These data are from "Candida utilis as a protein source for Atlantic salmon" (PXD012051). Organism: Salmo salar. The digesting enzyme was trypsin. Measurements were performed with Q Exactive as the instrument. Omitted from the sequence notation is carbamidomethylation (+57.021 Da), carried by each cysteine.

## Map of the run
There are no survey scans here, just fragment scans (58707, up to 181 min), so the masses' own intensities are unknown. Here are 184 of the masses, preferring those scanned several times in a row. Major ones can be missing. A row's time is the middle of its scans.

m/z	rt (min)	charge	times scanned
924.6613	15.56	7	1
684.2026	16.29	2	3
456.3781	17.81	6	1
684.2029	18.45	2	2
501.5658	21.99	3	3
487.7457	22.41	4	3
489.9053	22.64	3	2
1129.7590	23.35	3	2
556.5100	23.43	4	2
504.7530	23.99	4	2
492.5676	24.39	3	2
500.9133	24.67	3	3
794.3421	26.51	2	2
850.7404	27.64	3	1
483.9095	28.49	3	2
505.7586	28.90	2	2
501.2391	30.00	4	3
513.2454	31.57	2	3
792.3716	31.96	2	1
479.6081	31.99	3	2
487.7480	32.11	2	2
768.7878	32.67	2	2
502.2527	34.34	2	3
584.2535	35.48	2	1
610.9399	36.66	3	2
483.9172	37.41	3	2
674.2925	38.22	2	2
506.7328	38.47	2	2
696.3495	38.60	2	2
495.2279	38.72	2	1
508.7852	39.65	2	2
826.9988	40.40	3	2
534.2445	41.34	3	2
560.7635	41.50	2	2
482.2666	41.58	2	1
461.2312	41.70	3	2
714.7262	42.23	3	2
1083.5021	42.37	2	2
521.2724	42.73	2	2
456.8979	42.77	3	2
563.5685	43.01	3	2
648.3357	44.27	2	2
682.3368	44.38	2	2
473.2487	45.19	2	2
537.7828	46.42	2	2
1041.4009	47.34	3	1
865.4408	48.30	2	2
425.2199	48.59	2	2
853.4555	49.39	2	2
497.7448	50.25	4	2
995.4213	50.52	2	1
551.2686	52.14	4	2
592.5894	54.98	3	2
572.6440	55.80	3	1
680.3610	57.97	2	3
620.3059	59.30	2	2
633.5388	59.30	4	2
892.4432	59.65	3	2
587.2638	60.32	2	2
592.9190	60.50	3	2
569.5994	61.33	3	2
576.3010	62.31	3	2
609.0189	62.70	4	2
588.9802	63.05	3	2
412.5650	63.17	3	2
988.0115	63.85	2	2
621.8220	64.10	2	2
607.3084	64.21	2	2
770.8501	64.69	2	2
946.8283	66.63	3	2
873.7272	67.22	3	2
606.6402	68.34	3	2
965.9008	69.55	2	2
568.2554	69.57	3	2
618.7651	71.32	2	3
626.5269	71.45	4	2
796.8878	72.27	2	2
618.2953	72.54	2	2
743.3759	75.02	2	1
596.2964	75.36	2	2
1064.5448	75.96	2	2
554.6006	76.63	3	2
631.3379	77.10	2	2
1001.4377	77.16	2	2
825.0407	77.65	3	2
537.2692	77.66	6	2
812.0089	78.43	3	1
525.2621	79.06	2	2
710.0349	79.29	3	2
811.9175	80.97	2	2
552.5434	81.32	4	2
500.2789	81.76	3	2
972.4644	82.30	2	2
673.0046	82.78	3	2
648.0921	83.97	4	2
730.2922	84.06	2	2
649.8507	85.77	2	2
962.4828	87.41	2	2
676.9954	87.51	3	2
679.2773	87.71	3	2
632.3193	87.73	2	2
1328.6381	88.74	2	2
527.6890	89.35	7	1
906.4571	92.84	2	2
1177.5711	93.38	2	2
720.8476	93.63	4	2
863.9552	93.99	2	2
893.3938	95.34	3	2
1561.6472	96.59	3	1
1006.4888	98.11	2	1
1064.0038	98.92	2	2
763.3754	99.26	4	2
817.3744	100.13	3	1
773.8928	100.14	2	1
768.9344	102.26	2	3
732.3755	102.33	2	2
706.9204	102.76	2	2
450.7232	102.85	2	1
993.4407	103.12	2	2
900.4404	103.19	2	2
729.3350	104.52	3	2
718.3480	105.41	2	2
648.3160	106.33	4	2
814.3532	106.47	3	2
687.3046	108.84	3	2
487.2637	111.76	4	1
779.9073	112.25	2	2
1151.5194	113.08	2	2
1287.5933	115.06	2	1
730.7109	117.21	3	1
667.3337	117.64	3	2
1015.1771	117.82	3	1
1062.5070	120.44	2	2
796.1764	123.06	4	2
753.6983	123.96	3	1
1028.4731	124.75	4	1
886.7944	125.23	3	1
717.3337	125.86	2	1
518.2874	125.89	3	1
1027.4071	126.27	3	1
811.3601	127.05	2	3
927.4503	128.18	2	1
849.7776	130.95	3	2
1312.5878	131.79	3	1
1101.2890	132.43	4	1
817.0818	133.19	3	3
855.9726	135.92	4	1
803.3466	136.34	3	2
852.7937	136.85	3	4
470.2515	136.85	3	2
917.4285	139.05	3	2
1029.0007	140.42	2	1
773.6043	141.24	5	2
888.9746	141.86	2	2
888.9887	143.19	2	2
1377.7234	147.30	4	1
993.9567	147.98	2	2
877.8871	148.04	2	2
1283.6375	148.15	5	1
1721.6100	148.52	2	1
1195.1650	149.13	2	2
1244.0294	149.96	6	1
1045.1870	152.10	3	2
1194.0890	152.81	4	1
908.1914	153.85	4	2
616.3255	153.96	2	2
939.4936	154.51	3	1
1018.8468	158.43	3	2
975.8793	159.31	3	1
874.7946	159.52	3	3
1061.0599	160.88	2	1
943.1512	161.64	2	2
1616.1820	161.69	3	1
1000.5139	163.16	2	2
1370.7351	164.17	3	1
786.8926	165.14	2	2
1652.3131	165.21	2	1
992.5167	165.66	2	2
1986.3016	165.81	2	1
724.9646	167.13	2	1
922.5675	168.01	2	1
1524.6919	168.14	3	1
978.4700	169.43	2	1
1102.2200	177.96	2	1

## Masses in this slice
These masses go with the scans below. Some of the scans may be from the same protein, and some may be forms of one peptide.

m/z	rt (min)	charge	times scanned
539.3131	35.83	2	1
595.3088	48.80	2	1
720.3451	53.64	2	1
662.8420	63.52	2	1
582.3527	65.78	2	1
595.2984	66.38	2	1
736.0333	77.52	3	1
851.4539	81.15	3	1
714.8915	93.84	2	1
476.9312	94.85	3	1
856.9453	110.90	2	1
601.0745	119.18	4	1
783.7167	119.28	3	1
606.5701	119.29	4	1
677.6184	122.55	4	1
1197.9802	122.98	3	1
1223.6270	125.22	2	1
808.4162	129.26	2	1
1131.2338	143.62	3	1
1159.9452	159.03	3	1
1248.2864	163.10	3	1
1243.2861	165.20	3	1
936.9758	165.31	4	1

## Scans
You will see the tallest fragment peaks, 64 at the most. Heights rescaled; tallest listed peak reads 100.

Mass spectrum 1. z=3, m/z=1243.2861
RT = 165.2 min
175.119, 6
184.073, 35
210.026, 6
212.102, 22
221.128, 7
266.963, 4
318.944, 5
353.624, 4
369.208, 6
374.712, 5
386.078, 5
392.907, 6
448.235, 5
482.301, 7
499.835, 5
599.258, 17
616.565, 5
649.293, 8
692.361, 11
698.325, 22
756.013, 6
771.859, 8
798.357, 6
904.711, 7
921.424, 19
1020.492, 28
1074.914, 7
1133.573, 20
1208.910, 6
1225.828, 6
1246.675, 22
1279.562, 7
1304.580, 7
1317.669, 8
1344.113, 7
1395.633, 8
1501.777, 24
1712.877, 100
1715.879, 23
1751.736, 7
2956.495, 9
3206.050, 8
Peptide: TFDNSAFEVDAVVFAMGLVPNPSALLVNDMLAMAR as its M+2 isotope
Posterior probability: 90%
Peaks accounted for: y1 +R (175.12), y4 +AMA (448.24), y6 +ML (692.36), y8 +ND (921.42), y9 +V (1020.49), y10 +L (1133.57), y11 +L (1246.68), y14 +PSA (1501.78), y16 +PN (1712.88), b13 (1395.63), b12-NH3 (1279.56), a2 (221.13), int(PN) (212.10)

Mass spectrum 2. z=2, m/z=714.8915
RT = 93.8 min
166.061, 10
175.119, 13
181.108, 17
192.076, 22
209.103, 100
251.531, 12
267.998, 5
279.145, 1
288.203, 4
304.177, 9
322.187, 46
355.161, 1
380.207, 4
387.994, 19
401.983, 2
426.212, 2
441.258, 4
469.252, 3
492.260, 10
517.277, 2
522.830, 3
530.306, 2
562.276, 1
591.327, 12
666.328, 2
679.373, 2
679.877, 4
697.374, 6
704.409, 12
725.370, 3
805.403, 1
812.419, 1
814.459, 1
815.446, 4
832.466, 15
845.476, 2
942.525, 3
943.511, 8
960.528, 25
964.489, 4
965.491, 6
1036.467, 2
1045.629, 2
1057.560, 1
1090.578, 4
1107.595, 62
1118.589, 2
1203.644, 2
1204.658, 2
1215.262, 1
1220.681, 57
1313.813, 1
Peptide: AHLFQQLVSMVR
Posterior probability: 99%
Peaks accounted for: y1 +R (175.12), y4 +SMV (492.26), y5 +V (591.33), y6 +L (704.41), y7 +Q (832.47), y8 +Q (960.53), y9 +F (1107.60), y10 +L (1220.68), y11 2+ +H (679.37), b2 +AH (209.10), b3 +L (322.19), b4 +F (469.25), b6 +QQ (725.37), y7-H2O (814.46), y7-NH3 (815.45), y8-H2O (942.53), y9-NH3 (1090.58), y10-NH3 (1203.64), b3-H2O (304.18), a2 (181.11), a4 (441.26), a6 (697.37), int(LFQQ) (517.28), y10-NH3 M+1 (1204.66)

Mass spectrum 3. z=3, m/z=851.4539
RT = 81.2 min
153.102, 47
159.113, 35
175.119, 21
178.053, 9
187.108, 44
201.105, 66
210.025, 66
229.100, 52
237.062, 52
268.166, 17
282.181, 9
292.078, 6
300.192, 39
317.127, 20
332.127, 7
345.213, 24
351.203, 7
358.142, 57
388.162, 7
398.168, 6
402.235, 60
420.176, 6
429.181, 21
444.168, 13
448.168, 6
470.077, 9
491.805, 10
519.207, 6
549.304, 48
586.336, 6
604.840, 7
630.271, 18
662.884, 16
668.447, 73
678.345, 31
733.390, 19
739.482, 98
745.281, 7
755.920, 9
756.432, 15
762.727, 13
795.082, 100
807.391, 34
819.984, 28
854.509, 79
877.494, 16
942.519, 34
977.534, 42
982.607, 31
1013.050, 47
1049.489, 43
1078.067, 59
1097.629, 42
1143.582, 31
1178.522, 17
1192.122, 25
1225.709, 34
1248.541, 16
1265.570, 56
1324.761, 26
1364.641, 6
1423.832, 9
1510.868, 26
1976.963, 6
Peptide: GLPMEAAEDKSVVQDKDAPLAVLR
Posterior probability: 99%
Peaks accounted for: y1 +R (175.12), y6 (668.45), y7 +A (739.48), y8 +D (854.51), y9 +K (982.61), y9 2+ (491.81), y10 +D (1097.63), y12 +VQ (1324.76), y12 2+ (662.88), y13 +V (1423.83), y14 +S (1510.87), y15 2+ +K (819.98), y16 2+ +D (877.49), y18 2+ +AE (977.53), y19 2+ +A (1013.05), b3 +GLP (268.17), y11-NH3 2+ (604.84), b2-H2O (153.10), int(APL) (282.18), int(MEA) (332.13), int(PME) (358.14), int(PMEA) (429.18)
Probably co-isolated: SVIMCGVAQEDVSENQEEFGPTK (3+), giving b2 (187.11), b3 (300.19), y3 (345.21), y4 (402.24), y5 (549.30), y6 (678.35), y7 (807.39), y9 (1049.49), y11 (1265.57), y12 (1364.64)

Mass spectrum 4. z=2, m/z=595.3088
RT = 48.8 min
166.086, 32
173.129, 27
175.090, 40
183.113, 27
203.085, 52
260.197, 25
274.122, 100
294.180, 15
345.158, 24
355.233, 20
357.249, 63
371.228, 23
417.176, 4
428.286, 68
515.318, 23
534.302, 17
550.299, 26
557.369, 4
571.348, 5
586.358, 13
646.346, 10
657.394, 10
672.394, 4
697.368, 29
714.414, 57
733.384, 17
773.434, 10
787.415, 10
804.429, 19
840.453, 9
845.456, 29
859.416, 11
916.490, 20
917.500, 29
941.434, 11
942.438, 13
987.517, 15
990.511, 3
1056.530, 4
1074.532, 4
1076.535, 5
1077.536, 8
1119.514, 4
Peptide: MAAAMGAASPALK
Posterior probability: 99%
Peaks accounted for: y2 +LK (260.20), y4 +PA (428.29), y5 +S (515.32), y6 +A (586.36), y7 +A (657.39), y8 +G (714.41), y9 +M (845.46), y10 +A (916.49), b2 +MA (203.09), b3 +A (274.12), b4 +A (345.16), a2 (175.09)

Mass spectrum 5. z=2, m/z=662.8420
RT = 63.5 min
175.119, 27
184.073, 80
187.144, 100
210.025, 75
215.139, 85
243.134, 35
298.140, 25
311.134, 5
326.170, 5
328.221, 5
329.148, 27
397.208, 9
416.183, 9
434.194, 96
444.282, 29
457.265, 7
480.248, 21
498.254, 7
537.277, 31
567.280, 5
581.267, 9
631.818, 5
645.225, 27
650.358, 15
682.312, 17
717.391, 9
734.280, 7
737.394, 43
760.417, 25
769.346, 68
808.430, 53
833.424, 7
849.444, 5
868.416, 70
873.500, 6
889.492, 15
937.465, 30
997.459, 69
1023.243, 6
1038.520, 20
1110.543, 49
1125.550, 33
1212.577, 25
Peptide: TLLEVSTYNER
Posterior probability: 99%
Peaks accounted for: y1 +R (175.12), y4 +YNE (581.27), y5 +T (682.31), y6 +S (769.35), y7 +V (868.42), y8 +E (997.46), y9 +L (1110.54), b2 +TL (215.14), b3 +L (328.22), b4 +E (457.27), a2 (187.14)

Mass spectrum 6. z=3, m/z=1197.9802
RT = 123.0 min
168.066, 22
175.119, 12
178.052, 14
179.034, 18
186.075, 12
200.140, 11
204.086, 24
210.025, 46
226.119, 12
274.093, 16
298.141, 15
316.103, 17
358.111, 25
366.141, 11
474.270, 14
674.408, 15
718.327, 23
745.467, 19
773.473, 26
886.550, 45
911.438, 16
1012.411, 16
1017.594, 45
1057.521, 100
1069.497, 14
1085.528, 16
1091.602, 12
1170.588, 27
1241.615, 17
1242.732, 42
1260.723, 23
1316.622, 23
Peptide: RVAAYLVLMKDPQPAELAQLAAALPIEEDQQAK as its M+1 isotope
Posterior probability: 85%
Alternatives: something else (confidence 15%)
Peaks accounted for: y4 (474.27), y6 +ED (718.33), y9 +PIE (1057.52), y10 +L (1170.59), y11 +A (1241.62), b6 (674.41), b7 +V (773.47), b8 +L (886.55), b9 +M (1017.59), b11 +KD (1260.72), y2-H2O (200.14), int(PQ) (226.12), int(PAE) (298.14)

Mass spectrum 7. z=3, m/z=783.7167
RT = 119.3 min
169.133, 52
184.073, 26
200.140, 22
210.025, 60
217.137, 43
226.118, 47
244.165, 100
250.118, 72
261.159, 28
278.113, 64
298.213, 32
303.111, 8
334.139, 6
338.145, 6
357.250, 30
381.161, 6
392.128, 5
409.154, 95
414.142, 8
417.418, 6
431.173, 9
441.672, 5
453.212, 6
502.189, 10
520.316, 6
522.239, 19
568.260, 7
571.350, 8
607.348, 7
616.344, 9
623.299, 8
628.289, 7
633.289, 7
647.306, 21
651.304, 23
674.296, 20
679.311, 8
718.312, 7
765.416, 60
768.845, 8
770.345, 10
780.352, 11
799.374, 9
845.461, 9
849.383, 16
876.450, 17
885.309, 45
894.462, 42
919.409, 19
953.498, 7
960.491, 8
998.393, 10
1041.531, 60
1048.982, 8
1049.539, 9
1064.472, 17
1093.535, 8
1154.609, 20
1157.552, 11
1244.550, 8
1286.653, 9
Peptide: NYMIGSVQGNMLFEGTSYLPK
Posterior probability: 99%
Peaks accounted for: y2 +PK (244.17), y3 +L (357.25), y4 +Y (520.32), y5 +S (607.35), y7 +GT (765.42), y8 +E (894.46), y9 +F (1041.53), y10 +L (1154.61), b2 +NY (278.11), b3 +M (409.15), b4 +I (522.24), b10 (1064.47), y8-H2O (876.45), b3-NH3 (392.13), a2 (250.12), a3 (381.16), int(LF) (261.16), int(GNM) (303.11), int(FEG) (334.14), int(QGNM) (431.17)

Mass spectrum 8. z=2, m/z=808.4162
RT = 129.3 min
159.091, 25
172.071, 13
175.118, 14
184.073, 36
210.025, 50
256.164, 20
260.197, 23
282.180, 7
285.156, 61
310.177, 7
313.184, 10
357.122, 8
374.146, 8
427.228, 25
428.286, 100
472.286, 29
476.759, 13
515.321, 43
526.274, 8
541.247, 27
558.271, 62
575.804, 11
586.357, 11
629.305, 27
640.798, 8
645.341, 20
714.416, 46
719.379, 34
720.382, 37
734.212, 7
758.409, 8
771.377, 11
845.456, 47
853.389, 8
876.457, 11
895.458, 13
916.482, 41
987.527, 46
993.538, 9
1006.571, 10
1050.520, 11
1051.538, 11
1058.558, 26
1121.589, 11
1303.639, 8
Compared with scan 4, the neutral mass is about 426.21 Da heavier. Shared peaks include scan 4's y2, y4, y5, y6, y8, y9 and y10. Moved by the same mass: scan 4's b2 to 629.31 (b6 here), b4 to 771.38 (b8 here).
Peptide: (carb)-VIGNMAAAMGAASPALK
Posterior probability: 90%
Peaks accounted for: y2 +LK (260.20), y4 +PA (428.29), y5 +S (515.32), y6 +A (586.36), y8 +GA (714.42), y9 +M (845.46), y10 +A (916.48), y11 +A (987.53), y12 +A (1058.56), y14 +NM (1303.64), b2 +(carb)-VI (256.16), b3 +G (313.18), b4 +N (427.23), b5 +M (558.27), b6 +A (629.31), b8 +AA (771.38), b5-NH3 (541.25), int(GN) (172.07), int(PAL) (282.18), int(IGN) (285.16), int(GNMA) (374.15)

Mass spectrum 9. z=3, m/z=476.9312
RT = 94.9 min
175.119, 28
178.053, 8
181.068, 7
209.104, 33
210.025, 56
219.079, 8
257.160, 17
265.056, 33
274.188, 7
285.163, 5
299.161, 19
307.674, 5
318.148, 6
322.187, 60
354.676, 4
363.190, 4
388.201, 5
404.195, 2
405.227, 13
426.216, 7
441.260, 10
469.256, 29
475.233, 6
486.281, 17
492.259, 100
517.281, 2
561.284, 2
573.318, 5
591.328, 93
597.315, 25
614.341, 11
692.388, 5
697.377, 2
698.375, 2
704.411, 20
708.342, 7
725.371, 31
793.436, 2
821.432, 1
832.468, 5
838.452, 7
Same neutral mass as scan 2, at another charge. Shared peaks include that scan's b3, b4, b6, y1, y4, y5, y6 and y7.
Peptide: AHLFQQLVSMVR
Posterior probability: 99%
Peaks accounted for: y1 +R (175.12), y2 +V (274.19), y3 +M (405.23), y4 +S (492.26), y5 +V (591.33), y6 +L (704.41), y7 +Q (832.47), b2 +AH (209.10), b3 +L (322.19), b4 +F (469.26), b5 +Q (597.32), b5 2+ (299.16), b6 +Q (725.37), b6 2+ (363.19), b7 +L (838.45), y2-NH3 (257.16), y3-NH3 (388.20), y4-NH3 (475.23), y5-H2O (573.32), b6-NH3 (708.34), b6-NH3 2+ (354.68), b7-NH3 (821.43), a4 (441.26), a6 (697.38), int(SM) (219.08), int(VSM) (318.15), int(FQQ) (404.20)

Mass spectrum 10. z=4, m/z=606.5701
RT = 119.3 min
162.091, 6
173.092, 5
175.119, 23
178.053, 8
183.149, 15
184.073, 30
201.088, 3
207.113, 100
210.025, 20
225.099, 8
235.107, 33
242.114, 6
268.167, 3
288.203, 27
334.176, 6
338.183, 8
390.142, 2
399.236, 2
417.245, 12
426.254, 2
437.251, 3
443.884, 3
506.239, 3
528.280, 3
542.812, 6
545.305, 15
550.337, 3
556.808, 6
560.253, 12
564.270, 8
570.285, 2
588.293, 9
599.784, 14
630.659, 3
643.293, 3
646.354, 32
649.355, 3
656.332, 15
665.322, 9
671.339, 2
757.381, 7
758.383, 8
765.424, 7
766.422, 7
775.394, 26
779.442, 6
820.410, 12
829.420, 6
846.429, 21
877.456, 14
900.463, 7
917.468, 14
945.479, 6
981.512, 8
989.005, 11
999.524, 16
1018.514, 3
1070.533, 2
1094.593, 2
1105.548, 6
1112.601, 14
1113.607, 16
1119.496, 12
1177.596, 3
Peptide: not identified

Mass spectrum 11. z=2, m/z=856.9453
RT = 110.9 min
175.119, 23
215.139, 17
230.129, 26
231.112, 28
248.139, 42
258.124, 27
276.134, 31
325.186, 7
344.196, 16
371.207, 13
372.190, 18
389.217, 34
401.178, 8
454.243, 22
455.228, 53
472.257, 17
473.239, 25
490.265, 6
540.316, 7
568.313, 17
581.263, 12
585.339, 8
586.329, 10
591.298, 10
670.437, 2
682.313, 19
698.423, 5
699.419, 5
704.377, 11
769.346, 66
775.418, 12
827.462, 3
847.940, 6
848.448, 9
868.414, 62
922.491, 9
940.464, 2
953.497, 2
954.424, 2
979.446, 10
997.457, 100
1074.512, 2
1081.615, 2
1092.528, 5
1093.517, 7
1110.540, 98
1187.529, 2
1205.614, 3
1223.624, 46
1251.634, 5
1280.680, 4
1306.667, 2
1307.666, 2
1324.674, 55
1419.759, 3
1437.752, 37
Relative to scan 5, the neutral mass is about 388.21 Da heavier. The peaks in common include that scan's y1, y4, y5, y6, y7, y8 and y9.
Peptide: QFLTLLEVSTYNER
Posterior probability: 99%
Peaks accounted for: y1 +R (175.12), y4 +YNE (581.26), y5 +T (682.31), y6 +S (769.35), y7 +V (868.41), y8 +E (997.46), y9 +L (1110.54), y10 +L (1223.62), y11 +T (1324.67), y12 +L (1437.75), b2 +QF (276.13), b3 +L (389.22), b4 +T (490.27), y3-NH3 (401.18), y8-H2O (979.45), y9-H2O (1092.53), y9-NH3 (1093.52), y10-H2O (1205.61), y11-H2O (1306.67), b2-H2O (258.12), b3-H2O (371.21), b3-NH3 (372.19), b4-H2O (472.26), b4-NH3 (473.24), b5-H2O (585.34), b6-H2O (698.42), b7-H2O (827.46), a2 (248.14), prec-H2O 2+ (847.94), int(LT) (215.14), prec-H2O 2+ M+1 (848.45), y11-H2O M+1 (1307.67)

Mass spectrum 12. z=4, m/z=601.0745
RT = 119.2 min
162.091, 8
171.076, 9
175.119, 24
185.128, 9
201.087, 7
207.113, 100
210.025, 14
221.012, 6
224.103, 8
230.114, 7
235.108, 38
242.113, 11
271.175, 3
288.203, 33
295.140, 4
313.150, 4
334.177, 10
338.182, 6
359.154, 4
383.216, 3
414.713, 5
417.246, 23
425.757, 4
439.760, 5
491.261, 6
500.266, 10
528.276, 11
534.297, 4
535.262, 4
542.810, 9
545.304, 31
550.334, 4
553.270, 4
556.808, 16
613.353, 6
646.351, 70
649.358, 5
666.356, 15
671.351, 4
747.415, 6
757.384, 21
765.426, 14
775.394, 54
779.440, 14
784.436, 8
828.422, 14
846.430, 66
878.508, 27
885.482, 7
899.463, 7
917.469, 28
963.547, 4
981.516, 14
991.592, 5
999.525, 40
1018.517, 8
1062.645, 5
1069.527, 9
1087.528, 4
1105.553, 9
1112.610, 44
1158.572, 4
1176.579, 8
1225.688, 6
Peptide: SFVISHLTNILASTAAETQELR
Posterior probability: 99%
Peaks accounted for: y1 +R (175.12), y2 +L (288.20), y3 +E (417.25), y4 +Q (545.30), y5 +T (646.35), y6 +E (775.39), y7 +A (846.43), y8 +A (917.47), y9 +T (1018.52), y10 +S (1105.55), y11 +A (1176.58), b2 +SF (235.11), b3 +V (334.18), b5 +IS (534.30), b6 +H (671.35), b7 +L (784.44), b8 +T (885.48), b9 +N (999.53), b9 2+ (500.27), b10 +I (1112.61), b10 2+ (556.81), b11 +L (1225.69), b11 2+ (613.35), y2-NH3 (271.18), y4-NH3 (528.28), y6-H2O (757.38), y7-H2O (828.42), y7-H2O 2+ (414.71), y8-H2O (899.46), y10-H2O (1087.53), y11-H2O (1158.57), b9-H2O (981.52), b9-H2O 2+ (491.26), a2 (207.11), int(LA) (185.13), int(AE) (201.09), int(TQ) (230.11), int(ISH) (338.18), int(ETQ) (359.15)

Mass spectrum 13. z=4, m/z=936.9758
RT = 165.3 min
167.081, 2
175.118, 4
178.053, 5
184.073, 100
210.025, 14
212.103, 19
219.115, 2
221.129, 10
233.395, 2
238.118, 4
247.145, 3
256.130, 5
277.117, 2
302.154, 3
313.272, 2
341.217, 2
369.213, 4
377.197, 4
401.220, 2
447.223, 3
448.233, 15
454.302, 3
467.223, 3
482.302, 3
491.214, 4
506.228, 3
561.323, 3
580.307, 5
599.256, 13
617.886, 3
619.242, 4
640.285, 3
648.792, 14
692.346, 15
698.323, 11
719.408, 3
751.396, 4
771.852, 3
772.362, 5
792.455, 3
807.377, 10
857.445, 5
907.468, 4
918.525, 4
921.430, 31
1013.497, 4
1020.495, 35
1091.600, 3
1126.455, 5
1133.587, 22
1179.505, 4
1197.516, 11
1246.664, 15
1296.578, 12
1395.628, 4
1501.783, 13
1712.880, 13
Peptide: TFDNSAFEVDAVVFAM(ox)GLVPNPSALLVNDMLAMAR as its M+3 isotope
Posterior probability: 85%
Alternatives: something else (confidence 15%)
Peaks accounted for: y1 +R (175.12), y3 +MA (377.20), y4 +A (448.23), y5 +L (561.32), y6 +M (692.35), y7 +D (807.38), y8 +N (921.43), y9 +V (1020.50), y10 +L (1133.59), y11 +L (1246.66), y14 +PSA (1501.78), y14 2+ (751.40), y16 +PN (1712.88), b10 (1126.46), b11 +A (1197.52), b12 +V (1296.58), b13 +V (1395.63), b6-NH3 (619.24), b11-H2O (1179.51), a2 (221.13), int(PN) (212.10), int(AF) (219.12), int(PSA-H2O) (238.12), int(VF) (247.15), int(PSA) (256.13), int(FE) (277.12), int(PSAL) (369.21), int(AFEV) (447.22), int(PNPSA) (467.22), int(FEVD) (491.21), int(PNPSAL) (580.31)

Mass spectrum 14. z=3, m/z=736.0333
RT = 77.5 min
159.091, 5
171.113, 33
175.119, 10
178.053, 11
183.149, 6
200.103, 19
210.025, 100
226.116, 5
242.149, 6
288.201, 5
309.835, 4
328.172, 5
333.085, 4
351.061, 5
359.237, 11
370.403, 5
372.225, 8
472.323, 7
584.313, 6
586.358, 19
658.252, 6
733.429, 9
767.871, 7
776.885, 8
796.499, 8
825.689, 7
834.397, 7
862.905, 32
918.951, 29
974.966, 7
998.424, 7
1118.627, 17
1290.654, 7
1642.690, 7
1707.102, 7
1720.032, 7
Peptide: AVAQLGDCTGDKEQNFLALR
Posterior probability: 90%
Peaks accounted for: y1 +R (175.12), y2 +L (288.20), y3 +A (359.24), y4 +L (472.32), y6 +NF (733.43), y9 +KEQ (1118.63), y16 2+ (918.95), b2 +AV (171.11), b3 +A (242.15), y13-NH3 2+ (767.87), int(GDC) (333.09)

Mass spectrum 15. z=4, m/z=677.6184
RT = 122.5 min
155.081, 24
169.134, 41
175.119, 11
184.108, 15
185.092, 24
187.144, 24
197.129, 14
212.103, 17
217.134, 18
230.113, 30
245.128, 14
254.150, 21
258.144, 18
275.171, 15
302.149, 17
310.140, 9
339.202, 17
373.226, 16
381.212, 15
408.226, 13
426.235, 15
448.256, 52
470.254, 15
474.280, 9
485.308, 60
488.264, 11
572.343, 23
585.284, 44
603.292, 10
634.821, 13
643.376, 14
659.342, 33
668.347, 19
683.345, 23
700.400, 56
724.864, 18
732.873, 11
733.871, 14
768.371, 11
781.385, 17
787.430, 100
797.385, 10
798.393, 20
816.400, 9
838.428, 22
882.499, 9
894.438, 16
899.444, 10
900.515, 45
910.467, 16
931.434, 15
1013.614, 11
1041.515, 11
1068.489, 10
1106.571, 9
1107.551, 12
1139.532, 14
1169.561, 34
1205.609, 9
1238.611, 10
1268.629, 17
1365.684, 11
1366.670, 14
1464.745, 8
Peptide: QTPVPEEGREVLMQVILSGASPLQK as its M+1 isotope
Posterior probability: 50%
Alternatives: QTPVPEEGREVLMQVLLSGASPLQK as its M+1 isotope (confidence 50%)
Peaks accounted for, taking the likeliest candidate: y2 +QK (275.17), y4 +PL (485.31), y5 +S (572.34), y6 +A (643.38), y7 +G (700.40), y8 +S (787.43), y9 +L (900.52), b2 +QT (230.11), b4 +PV (426.24), b12 2+ (668.35), b13 2+ +M (733.87), y2-NH3 (258.14), y9-H2O (882.50), b2-H2O (212.10), b3-NH3 (310.14), b4-H2O (408.23), b11-NH3 2+ (603.29), b12-H2O 2+ (659.34), b13-H2O 2+ (724.86), b15-H2O 2+ (838.43), int(PV-CO) (169.13), int(SP) (185.09), int(PV) (197.13), int(PLQ) (339.20)

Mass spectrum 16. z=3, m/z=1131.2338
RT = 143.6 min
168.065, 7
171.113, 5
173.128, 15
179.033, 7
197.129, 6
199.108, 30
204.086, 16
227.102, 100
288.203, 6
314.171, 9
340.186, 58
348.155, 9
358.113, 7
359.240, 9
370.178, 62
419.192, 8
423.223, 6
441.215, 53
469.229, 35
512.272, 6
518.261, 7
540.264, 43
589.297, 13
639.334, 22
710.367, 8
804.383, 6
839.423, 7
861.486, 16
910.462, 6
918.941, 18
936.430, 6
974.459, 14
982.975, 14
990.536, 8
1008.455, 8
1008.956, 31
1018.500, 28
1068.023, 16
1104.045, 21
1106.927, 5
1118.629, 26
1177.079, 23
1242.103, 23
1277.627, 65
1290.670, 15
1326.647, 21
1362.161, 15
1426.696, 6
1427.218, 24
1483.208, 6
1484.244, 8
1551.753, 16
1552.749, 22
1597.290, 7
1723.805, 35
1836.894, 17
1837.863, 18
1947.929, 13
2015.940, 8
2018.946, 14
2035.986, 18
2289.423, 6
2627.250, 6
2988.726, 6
Relative to scan 14, this peptide measures about 1185.60 Da heavier. Shared peaks include that scan's y2, y3, y9 and y16 2+.
Peptide: VTPEIEAVAEFAVAQLGDCTGDKEQNFLALR
Posterior probability: 99%
Peaks accounted for: y2 +LR (288.20), y3 +A (359.24), y7 (861.49), y8 +E (990.54), y9 +K (1118.63), y11 +GD (1290.67), y13 +CT (1551.75), y15 +GD (1723.81), y16 +L (1836.89), y16 2+ (918.94), y17 2+ +Q (982.98), y18 +A (2035.99), y18 2+ (1018.50), y19 2+ +V (1068.02), y21 2+ +FA (1177.08), y24 2+ +VAE (1326.65), y25 2+ +A (1362.16), y26 2+ +E (1426.70), b29 2+ (1552.75), y17-NH3 (1947.93), y17-NH3 2+ (974.46), y18-NH3 (2018.95), a2 (173.13), int(IEA) (314.17), int(PEI) (340.19), int(AEF) (348.16), int(AEFA) (419.19), int(PEIE) (469.23), int(PEIEA) (540.26), int(PEIEAV) (639.33)

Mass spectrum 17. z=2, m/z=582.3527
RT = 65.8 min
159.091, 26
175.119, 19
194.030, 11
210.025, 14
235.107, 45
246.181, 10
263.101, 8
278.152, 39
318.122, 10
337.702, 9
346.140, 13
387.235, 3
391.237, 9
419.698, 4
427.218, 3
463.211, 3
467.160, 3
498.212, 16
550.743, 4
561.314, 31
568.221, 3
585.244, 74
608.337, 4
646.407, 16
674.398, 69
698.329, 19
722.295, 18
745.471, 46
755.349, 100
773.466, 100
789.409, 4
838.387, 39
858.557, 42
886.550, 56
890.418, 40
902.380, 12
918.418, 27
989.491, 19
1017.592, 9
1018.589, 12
Peptide: RVAAYLVLMK
Posterior probability: 99%
Peaks accounted for: y2 +MK (278.15), y3 +L (391.24), b5 (561.31), b6 +L (674.40), b6 2+ (337.70), b7 +V (773.47), b7 2+ (387.24), b8 +L (886.55), b9 +M (1017.59), a6 (646.41), a7 (745.47), a8 (858.56), b9 M+1 (1018.59)
Probably co-isolated: DFM(ox)GLSYCR (2+), giving y1 (175.12), b2 (263.10), b4 (467.16), y3 (498.21), y4 (585.24), y5 (698.33), y6 (755.35), y7 (902.38)

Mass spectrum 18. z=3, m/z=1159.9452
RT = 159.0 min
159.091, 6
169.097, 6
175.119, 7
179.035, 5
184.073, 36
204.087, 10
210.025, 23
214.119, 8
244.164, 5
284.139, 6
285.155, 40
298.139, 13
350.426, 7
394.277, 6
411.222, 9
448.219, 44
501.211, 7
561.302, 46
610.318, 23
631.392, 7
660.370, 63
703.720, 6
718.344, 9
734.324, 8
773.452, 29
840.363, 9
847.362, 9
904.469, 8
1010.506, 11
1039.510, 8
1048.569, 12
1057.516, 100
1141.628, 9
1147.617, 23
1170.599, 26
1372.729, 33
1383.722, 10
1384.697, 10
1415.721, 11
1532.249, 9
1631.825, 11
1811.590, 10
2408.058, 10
Peptide: (carb)-VAAYLVLMKDPQPAELAQLAAALPIEEDQQAK
Posterior probability: 40%
Alternatives: something else (confidence 60%)
Peaks accounted for: y9 (1057.52), y10 +L (1170.60), y13 +AAA (1383.72), b2 +(carb)-VA (214.12), b3 +A (285.16), b4 +Y (448.22), b5 +L (561.30), b6 +V (660.37), b7 +L (773.45), b10 +MKD (1147.62), b12 +PQ (1372.73), y9-H2O (1039.51), int(PA) (169.10), int(PAE) (298.14), int(PAEL) (411.22), int(PAELAQ) (610.32)

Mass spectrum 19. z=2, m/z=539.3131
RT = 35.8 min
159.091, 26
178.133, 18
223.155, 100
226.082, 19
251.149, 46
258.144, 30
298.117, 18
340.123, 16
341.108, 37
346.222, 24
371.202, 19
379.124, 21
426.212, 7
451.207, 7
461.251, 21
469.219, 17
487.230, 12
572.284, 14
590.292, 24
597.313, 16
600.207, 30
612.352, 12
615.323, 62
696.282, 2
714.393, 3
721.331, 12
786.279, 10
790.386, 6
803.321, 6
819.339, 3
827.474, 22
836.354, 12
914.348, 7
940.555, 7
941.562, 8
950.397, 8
Peptide: HILVPFSHK
Posterior probability: 99%
Peaks accounted for: y3 +SHK (371.20), y5 +PF (615.32), y6 +V (714.39), y7 +L (827.47), y8 +I (940.56), b2 +HI (251.15), y5-H2O (597.31), b3-H2O (346.22), a2 (223.16), int(PFSH) (469.22), y8 M+1 (941.56)

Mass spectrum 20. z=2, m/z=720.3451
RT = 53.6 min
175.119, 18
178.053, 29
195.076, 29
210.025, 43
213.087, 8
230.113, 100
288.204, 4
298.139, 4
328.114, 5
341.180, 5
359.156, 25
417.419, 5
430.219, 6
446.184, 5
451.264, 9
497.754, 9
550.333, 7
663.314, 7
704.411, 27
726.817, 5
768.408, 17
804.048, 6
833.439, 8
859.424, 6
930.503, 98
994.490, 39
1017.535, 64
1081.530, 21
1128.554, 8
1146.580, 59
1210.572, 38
Peptide: TQESPEAM(ox)VYLR
Posterior probability: 99%
Peaks accounted for: y1 +R (175.12), y2 +L (288.20), y3 +Y (451.26), y4 +V (550.33), y6 +AM(ox) (768.41), y8 +PE (994.49), y8 2+ (497.75), y9 +S (1081.53), y10 +E (1210.57), b2 +TQ (230.11), b3 +E (359.16), b4 +S (446.18), y6-CH4SO (704.41), y8-CH4SO (930.50), y9-CH4SO (1017.54), y10-CH4SO (1146.58), b2-NH3 (213.09), int(PEA) (298.14)

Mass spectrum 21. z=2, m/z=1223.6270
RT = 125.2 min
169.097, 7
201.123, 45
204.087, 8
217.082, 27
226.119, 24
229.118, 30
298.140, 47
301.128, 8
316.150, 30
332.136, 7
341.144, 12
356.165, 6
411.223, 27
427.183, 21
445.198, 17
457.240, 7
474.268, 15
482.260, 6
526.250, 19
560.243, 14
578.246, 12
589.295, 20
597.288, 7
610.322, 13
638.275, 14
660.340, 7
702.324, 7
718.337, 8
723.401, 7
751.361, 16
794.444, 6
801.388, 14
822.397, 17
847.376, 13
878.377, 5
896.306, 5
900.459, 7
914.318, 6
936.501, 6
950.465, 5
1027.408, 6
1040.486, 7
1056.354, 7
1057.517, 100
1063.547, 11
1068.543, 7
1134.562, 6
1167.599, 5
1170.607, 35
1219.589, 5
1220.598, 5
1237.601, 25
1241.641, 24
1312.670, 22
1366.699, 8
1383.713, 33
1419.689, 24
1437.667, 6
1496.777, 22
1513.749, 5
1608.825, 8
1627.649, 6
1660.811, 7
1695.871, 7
Peptide: DPQPAELAQLAAALPIEEDQQAK
Posterior probability: 99%
Peaks accounted for: y4 (474.27), y5 +D (589.30), y6 +E (718.34), y7 +E (847.38), y9 +PI (1057.52), y10 +L (1170.61), y11 +A (1241.64), y12 +A (1312.67), y13 +A (1383.71), y14 +L (1496.78), y16 +AQ (1695.87), b3 +DPQ (341.14), b6 +PAE (638.28), b7 +L (751.36), b8 +A (822.40), b9 +Q (950.47), b10 +L (1063.55), b11 +A (1134.56), y2-NH3 (201.12), y4-NH3 (457.24), y9-NH3 (1040.49), y13-NH3 (1366.70), int(PA) (169.10), int(PQ) (226.12), int(PAE) (298.14), int(PAEL) (411.22), int(PAELA) (482.26), int(PAELAQ) (610.32)

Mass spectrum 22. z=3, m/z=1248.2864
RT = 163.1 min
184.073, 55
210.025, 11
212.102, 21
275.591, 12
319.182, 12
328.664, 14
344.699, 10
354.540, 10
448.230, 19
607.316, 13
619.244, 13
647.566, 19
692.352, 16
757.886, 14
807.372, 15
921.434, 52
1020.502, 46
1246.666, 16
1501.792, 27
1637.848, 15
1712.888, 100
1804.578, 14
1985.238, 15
Peptide: TFDNSAFEVDAVVFAM(ox)GLVPNPSALLVNDMLAMAR as its M+1 isotope
Posterior probability: 55%
Alternatives: something else (confidence 45%)
Peaks accounted for: y4 (448.23), y6 +ML (692.35), y7 +D (807.37), y8 +N (921.43), y9 +V (1020.50), y11 +LL (1246.67), y14 +PSA (1501.79), y16 +PN (1712.89), b6-NH3 (619.24), int(PN) (212.10)

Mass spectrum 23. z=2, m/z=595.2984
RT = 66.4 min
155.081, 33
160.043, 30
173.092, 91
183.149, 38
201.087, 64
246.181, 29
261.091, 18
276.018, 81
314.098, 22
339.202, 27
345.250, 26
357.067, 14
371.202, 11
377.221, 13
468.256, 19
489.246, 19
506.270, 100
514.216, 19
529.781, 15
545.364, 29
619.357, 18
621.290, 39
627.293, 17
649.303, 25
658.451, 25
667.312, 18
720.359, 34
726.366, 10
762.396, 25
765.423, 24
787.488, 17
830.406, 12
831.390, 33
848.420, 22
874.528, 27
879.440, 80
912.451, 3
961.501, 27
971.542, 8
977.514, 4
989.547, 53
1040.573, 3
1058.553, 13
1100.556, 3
Peptide: MPLQVN(deam)EVMK
Posterior probability: 98%
Peaks accounted for: y3 +VMK (377.22), y4 +E (506.27), y5 +N(deam) (621.29), y6 +V (720.36), y7 +Q (848.42), y8 +L (961.50), y9 +P (1058.55), y9 2+ (529.78), b8 (912.45), y7-H2O (830.41), y7-NH3 (831.39), b6-NH3 (667.31), int(PLQ) (339.20)

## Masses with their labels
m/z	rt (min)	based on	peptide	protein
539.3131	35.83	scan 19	HILVPFSHK	apobb.1
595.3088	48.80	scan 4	MAAAMGAASPALK	apobb.1
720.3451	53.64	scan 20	TQESPEAM(ox)VYLR	apobb.1
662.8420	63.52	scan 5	TLLEVSTYNER	apobb.1
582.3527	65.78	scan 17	RVAAYLVLMK	apobb.1
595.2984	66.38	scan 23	MPLQVN(deam)EVMK	apobb.1
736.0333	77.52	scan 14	AVAQLGDCTGDKEQNFLALR	apobb.1
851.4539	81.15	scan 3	GLPMEAAEDKSVVQDKDAPLAVLR	apobb.1
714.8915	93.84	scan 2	AHLFQQLVSMVR	apobb.1
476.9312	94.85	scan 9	AHLFQQLVSMVR	apobb.1
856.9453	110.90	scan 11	QFLTLLEVSTYNER	apobb.1
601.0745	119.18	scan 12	SFVISHLTNILASTAAETQELR	apobb.1
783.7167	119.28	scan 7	NYMIGSVQGNMLFEGTSYLPK	apobb.1
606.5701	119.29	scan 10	no label	-
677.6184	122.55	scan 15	QTPVPEEGREVLMQVILSGASPLQK as its M+1 isotope (I or L uncertain)	apobb.1
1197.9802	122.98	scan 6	RVAAYLVLMKDPQPAELAQLAAALPIEEDQQAK as its M+1 isotope	apobb.1
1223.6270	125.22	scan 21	DPQPAELAQLAAALPIEEDQQAK	apobb.1
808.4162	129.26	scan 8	(carb)-VIGNMAAAMGAASPALK	apobb.1
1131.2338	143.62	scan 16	VTPEIEAVAEFAVAQLGDCTGDKEQNFLALR	apobb.1
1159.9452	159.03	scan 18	(carb)-VAAYLVLMKDPQPAELAQLAAALPIEEDQQAK (only a guess)	apobb.1, if the peptide is right
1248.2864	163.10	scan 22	TFDNSAFEVDAVVFAM(ox)GLVPNPSALLVNDMLAMAR as its M+1 isotope (uncertain)	apobb.1, if the peptide is right
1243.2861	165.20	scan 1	TFDNSAFEVDAVVFAMGLVPNPSALLVNDMLAMAR as its M+2 isotope	apobb.1
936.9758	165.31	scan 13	TFDNSAFEVDAVVFAM(ox)GLVPNPSALLVNDMLAMAR as its M+3 isotope	apobb.1

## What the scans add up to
- Scans 1, 2, 3, 4, 5, 6, 7, 8, 9, 11, 12, 13, 14, 15, 16, 17, 19, 20, 21 and 23: 18 peptides of Apolipoprotein B-100 isoform X1 (apobb.1, A0A1S3M8X5). These scans cover residues 253-261, 272-285, 296-319, 331-342, 386-420, 445-492, 518-597, 621-641, 697-706 and 742-753 of its 3630 residues. Scans 18 and 22 may belong here too.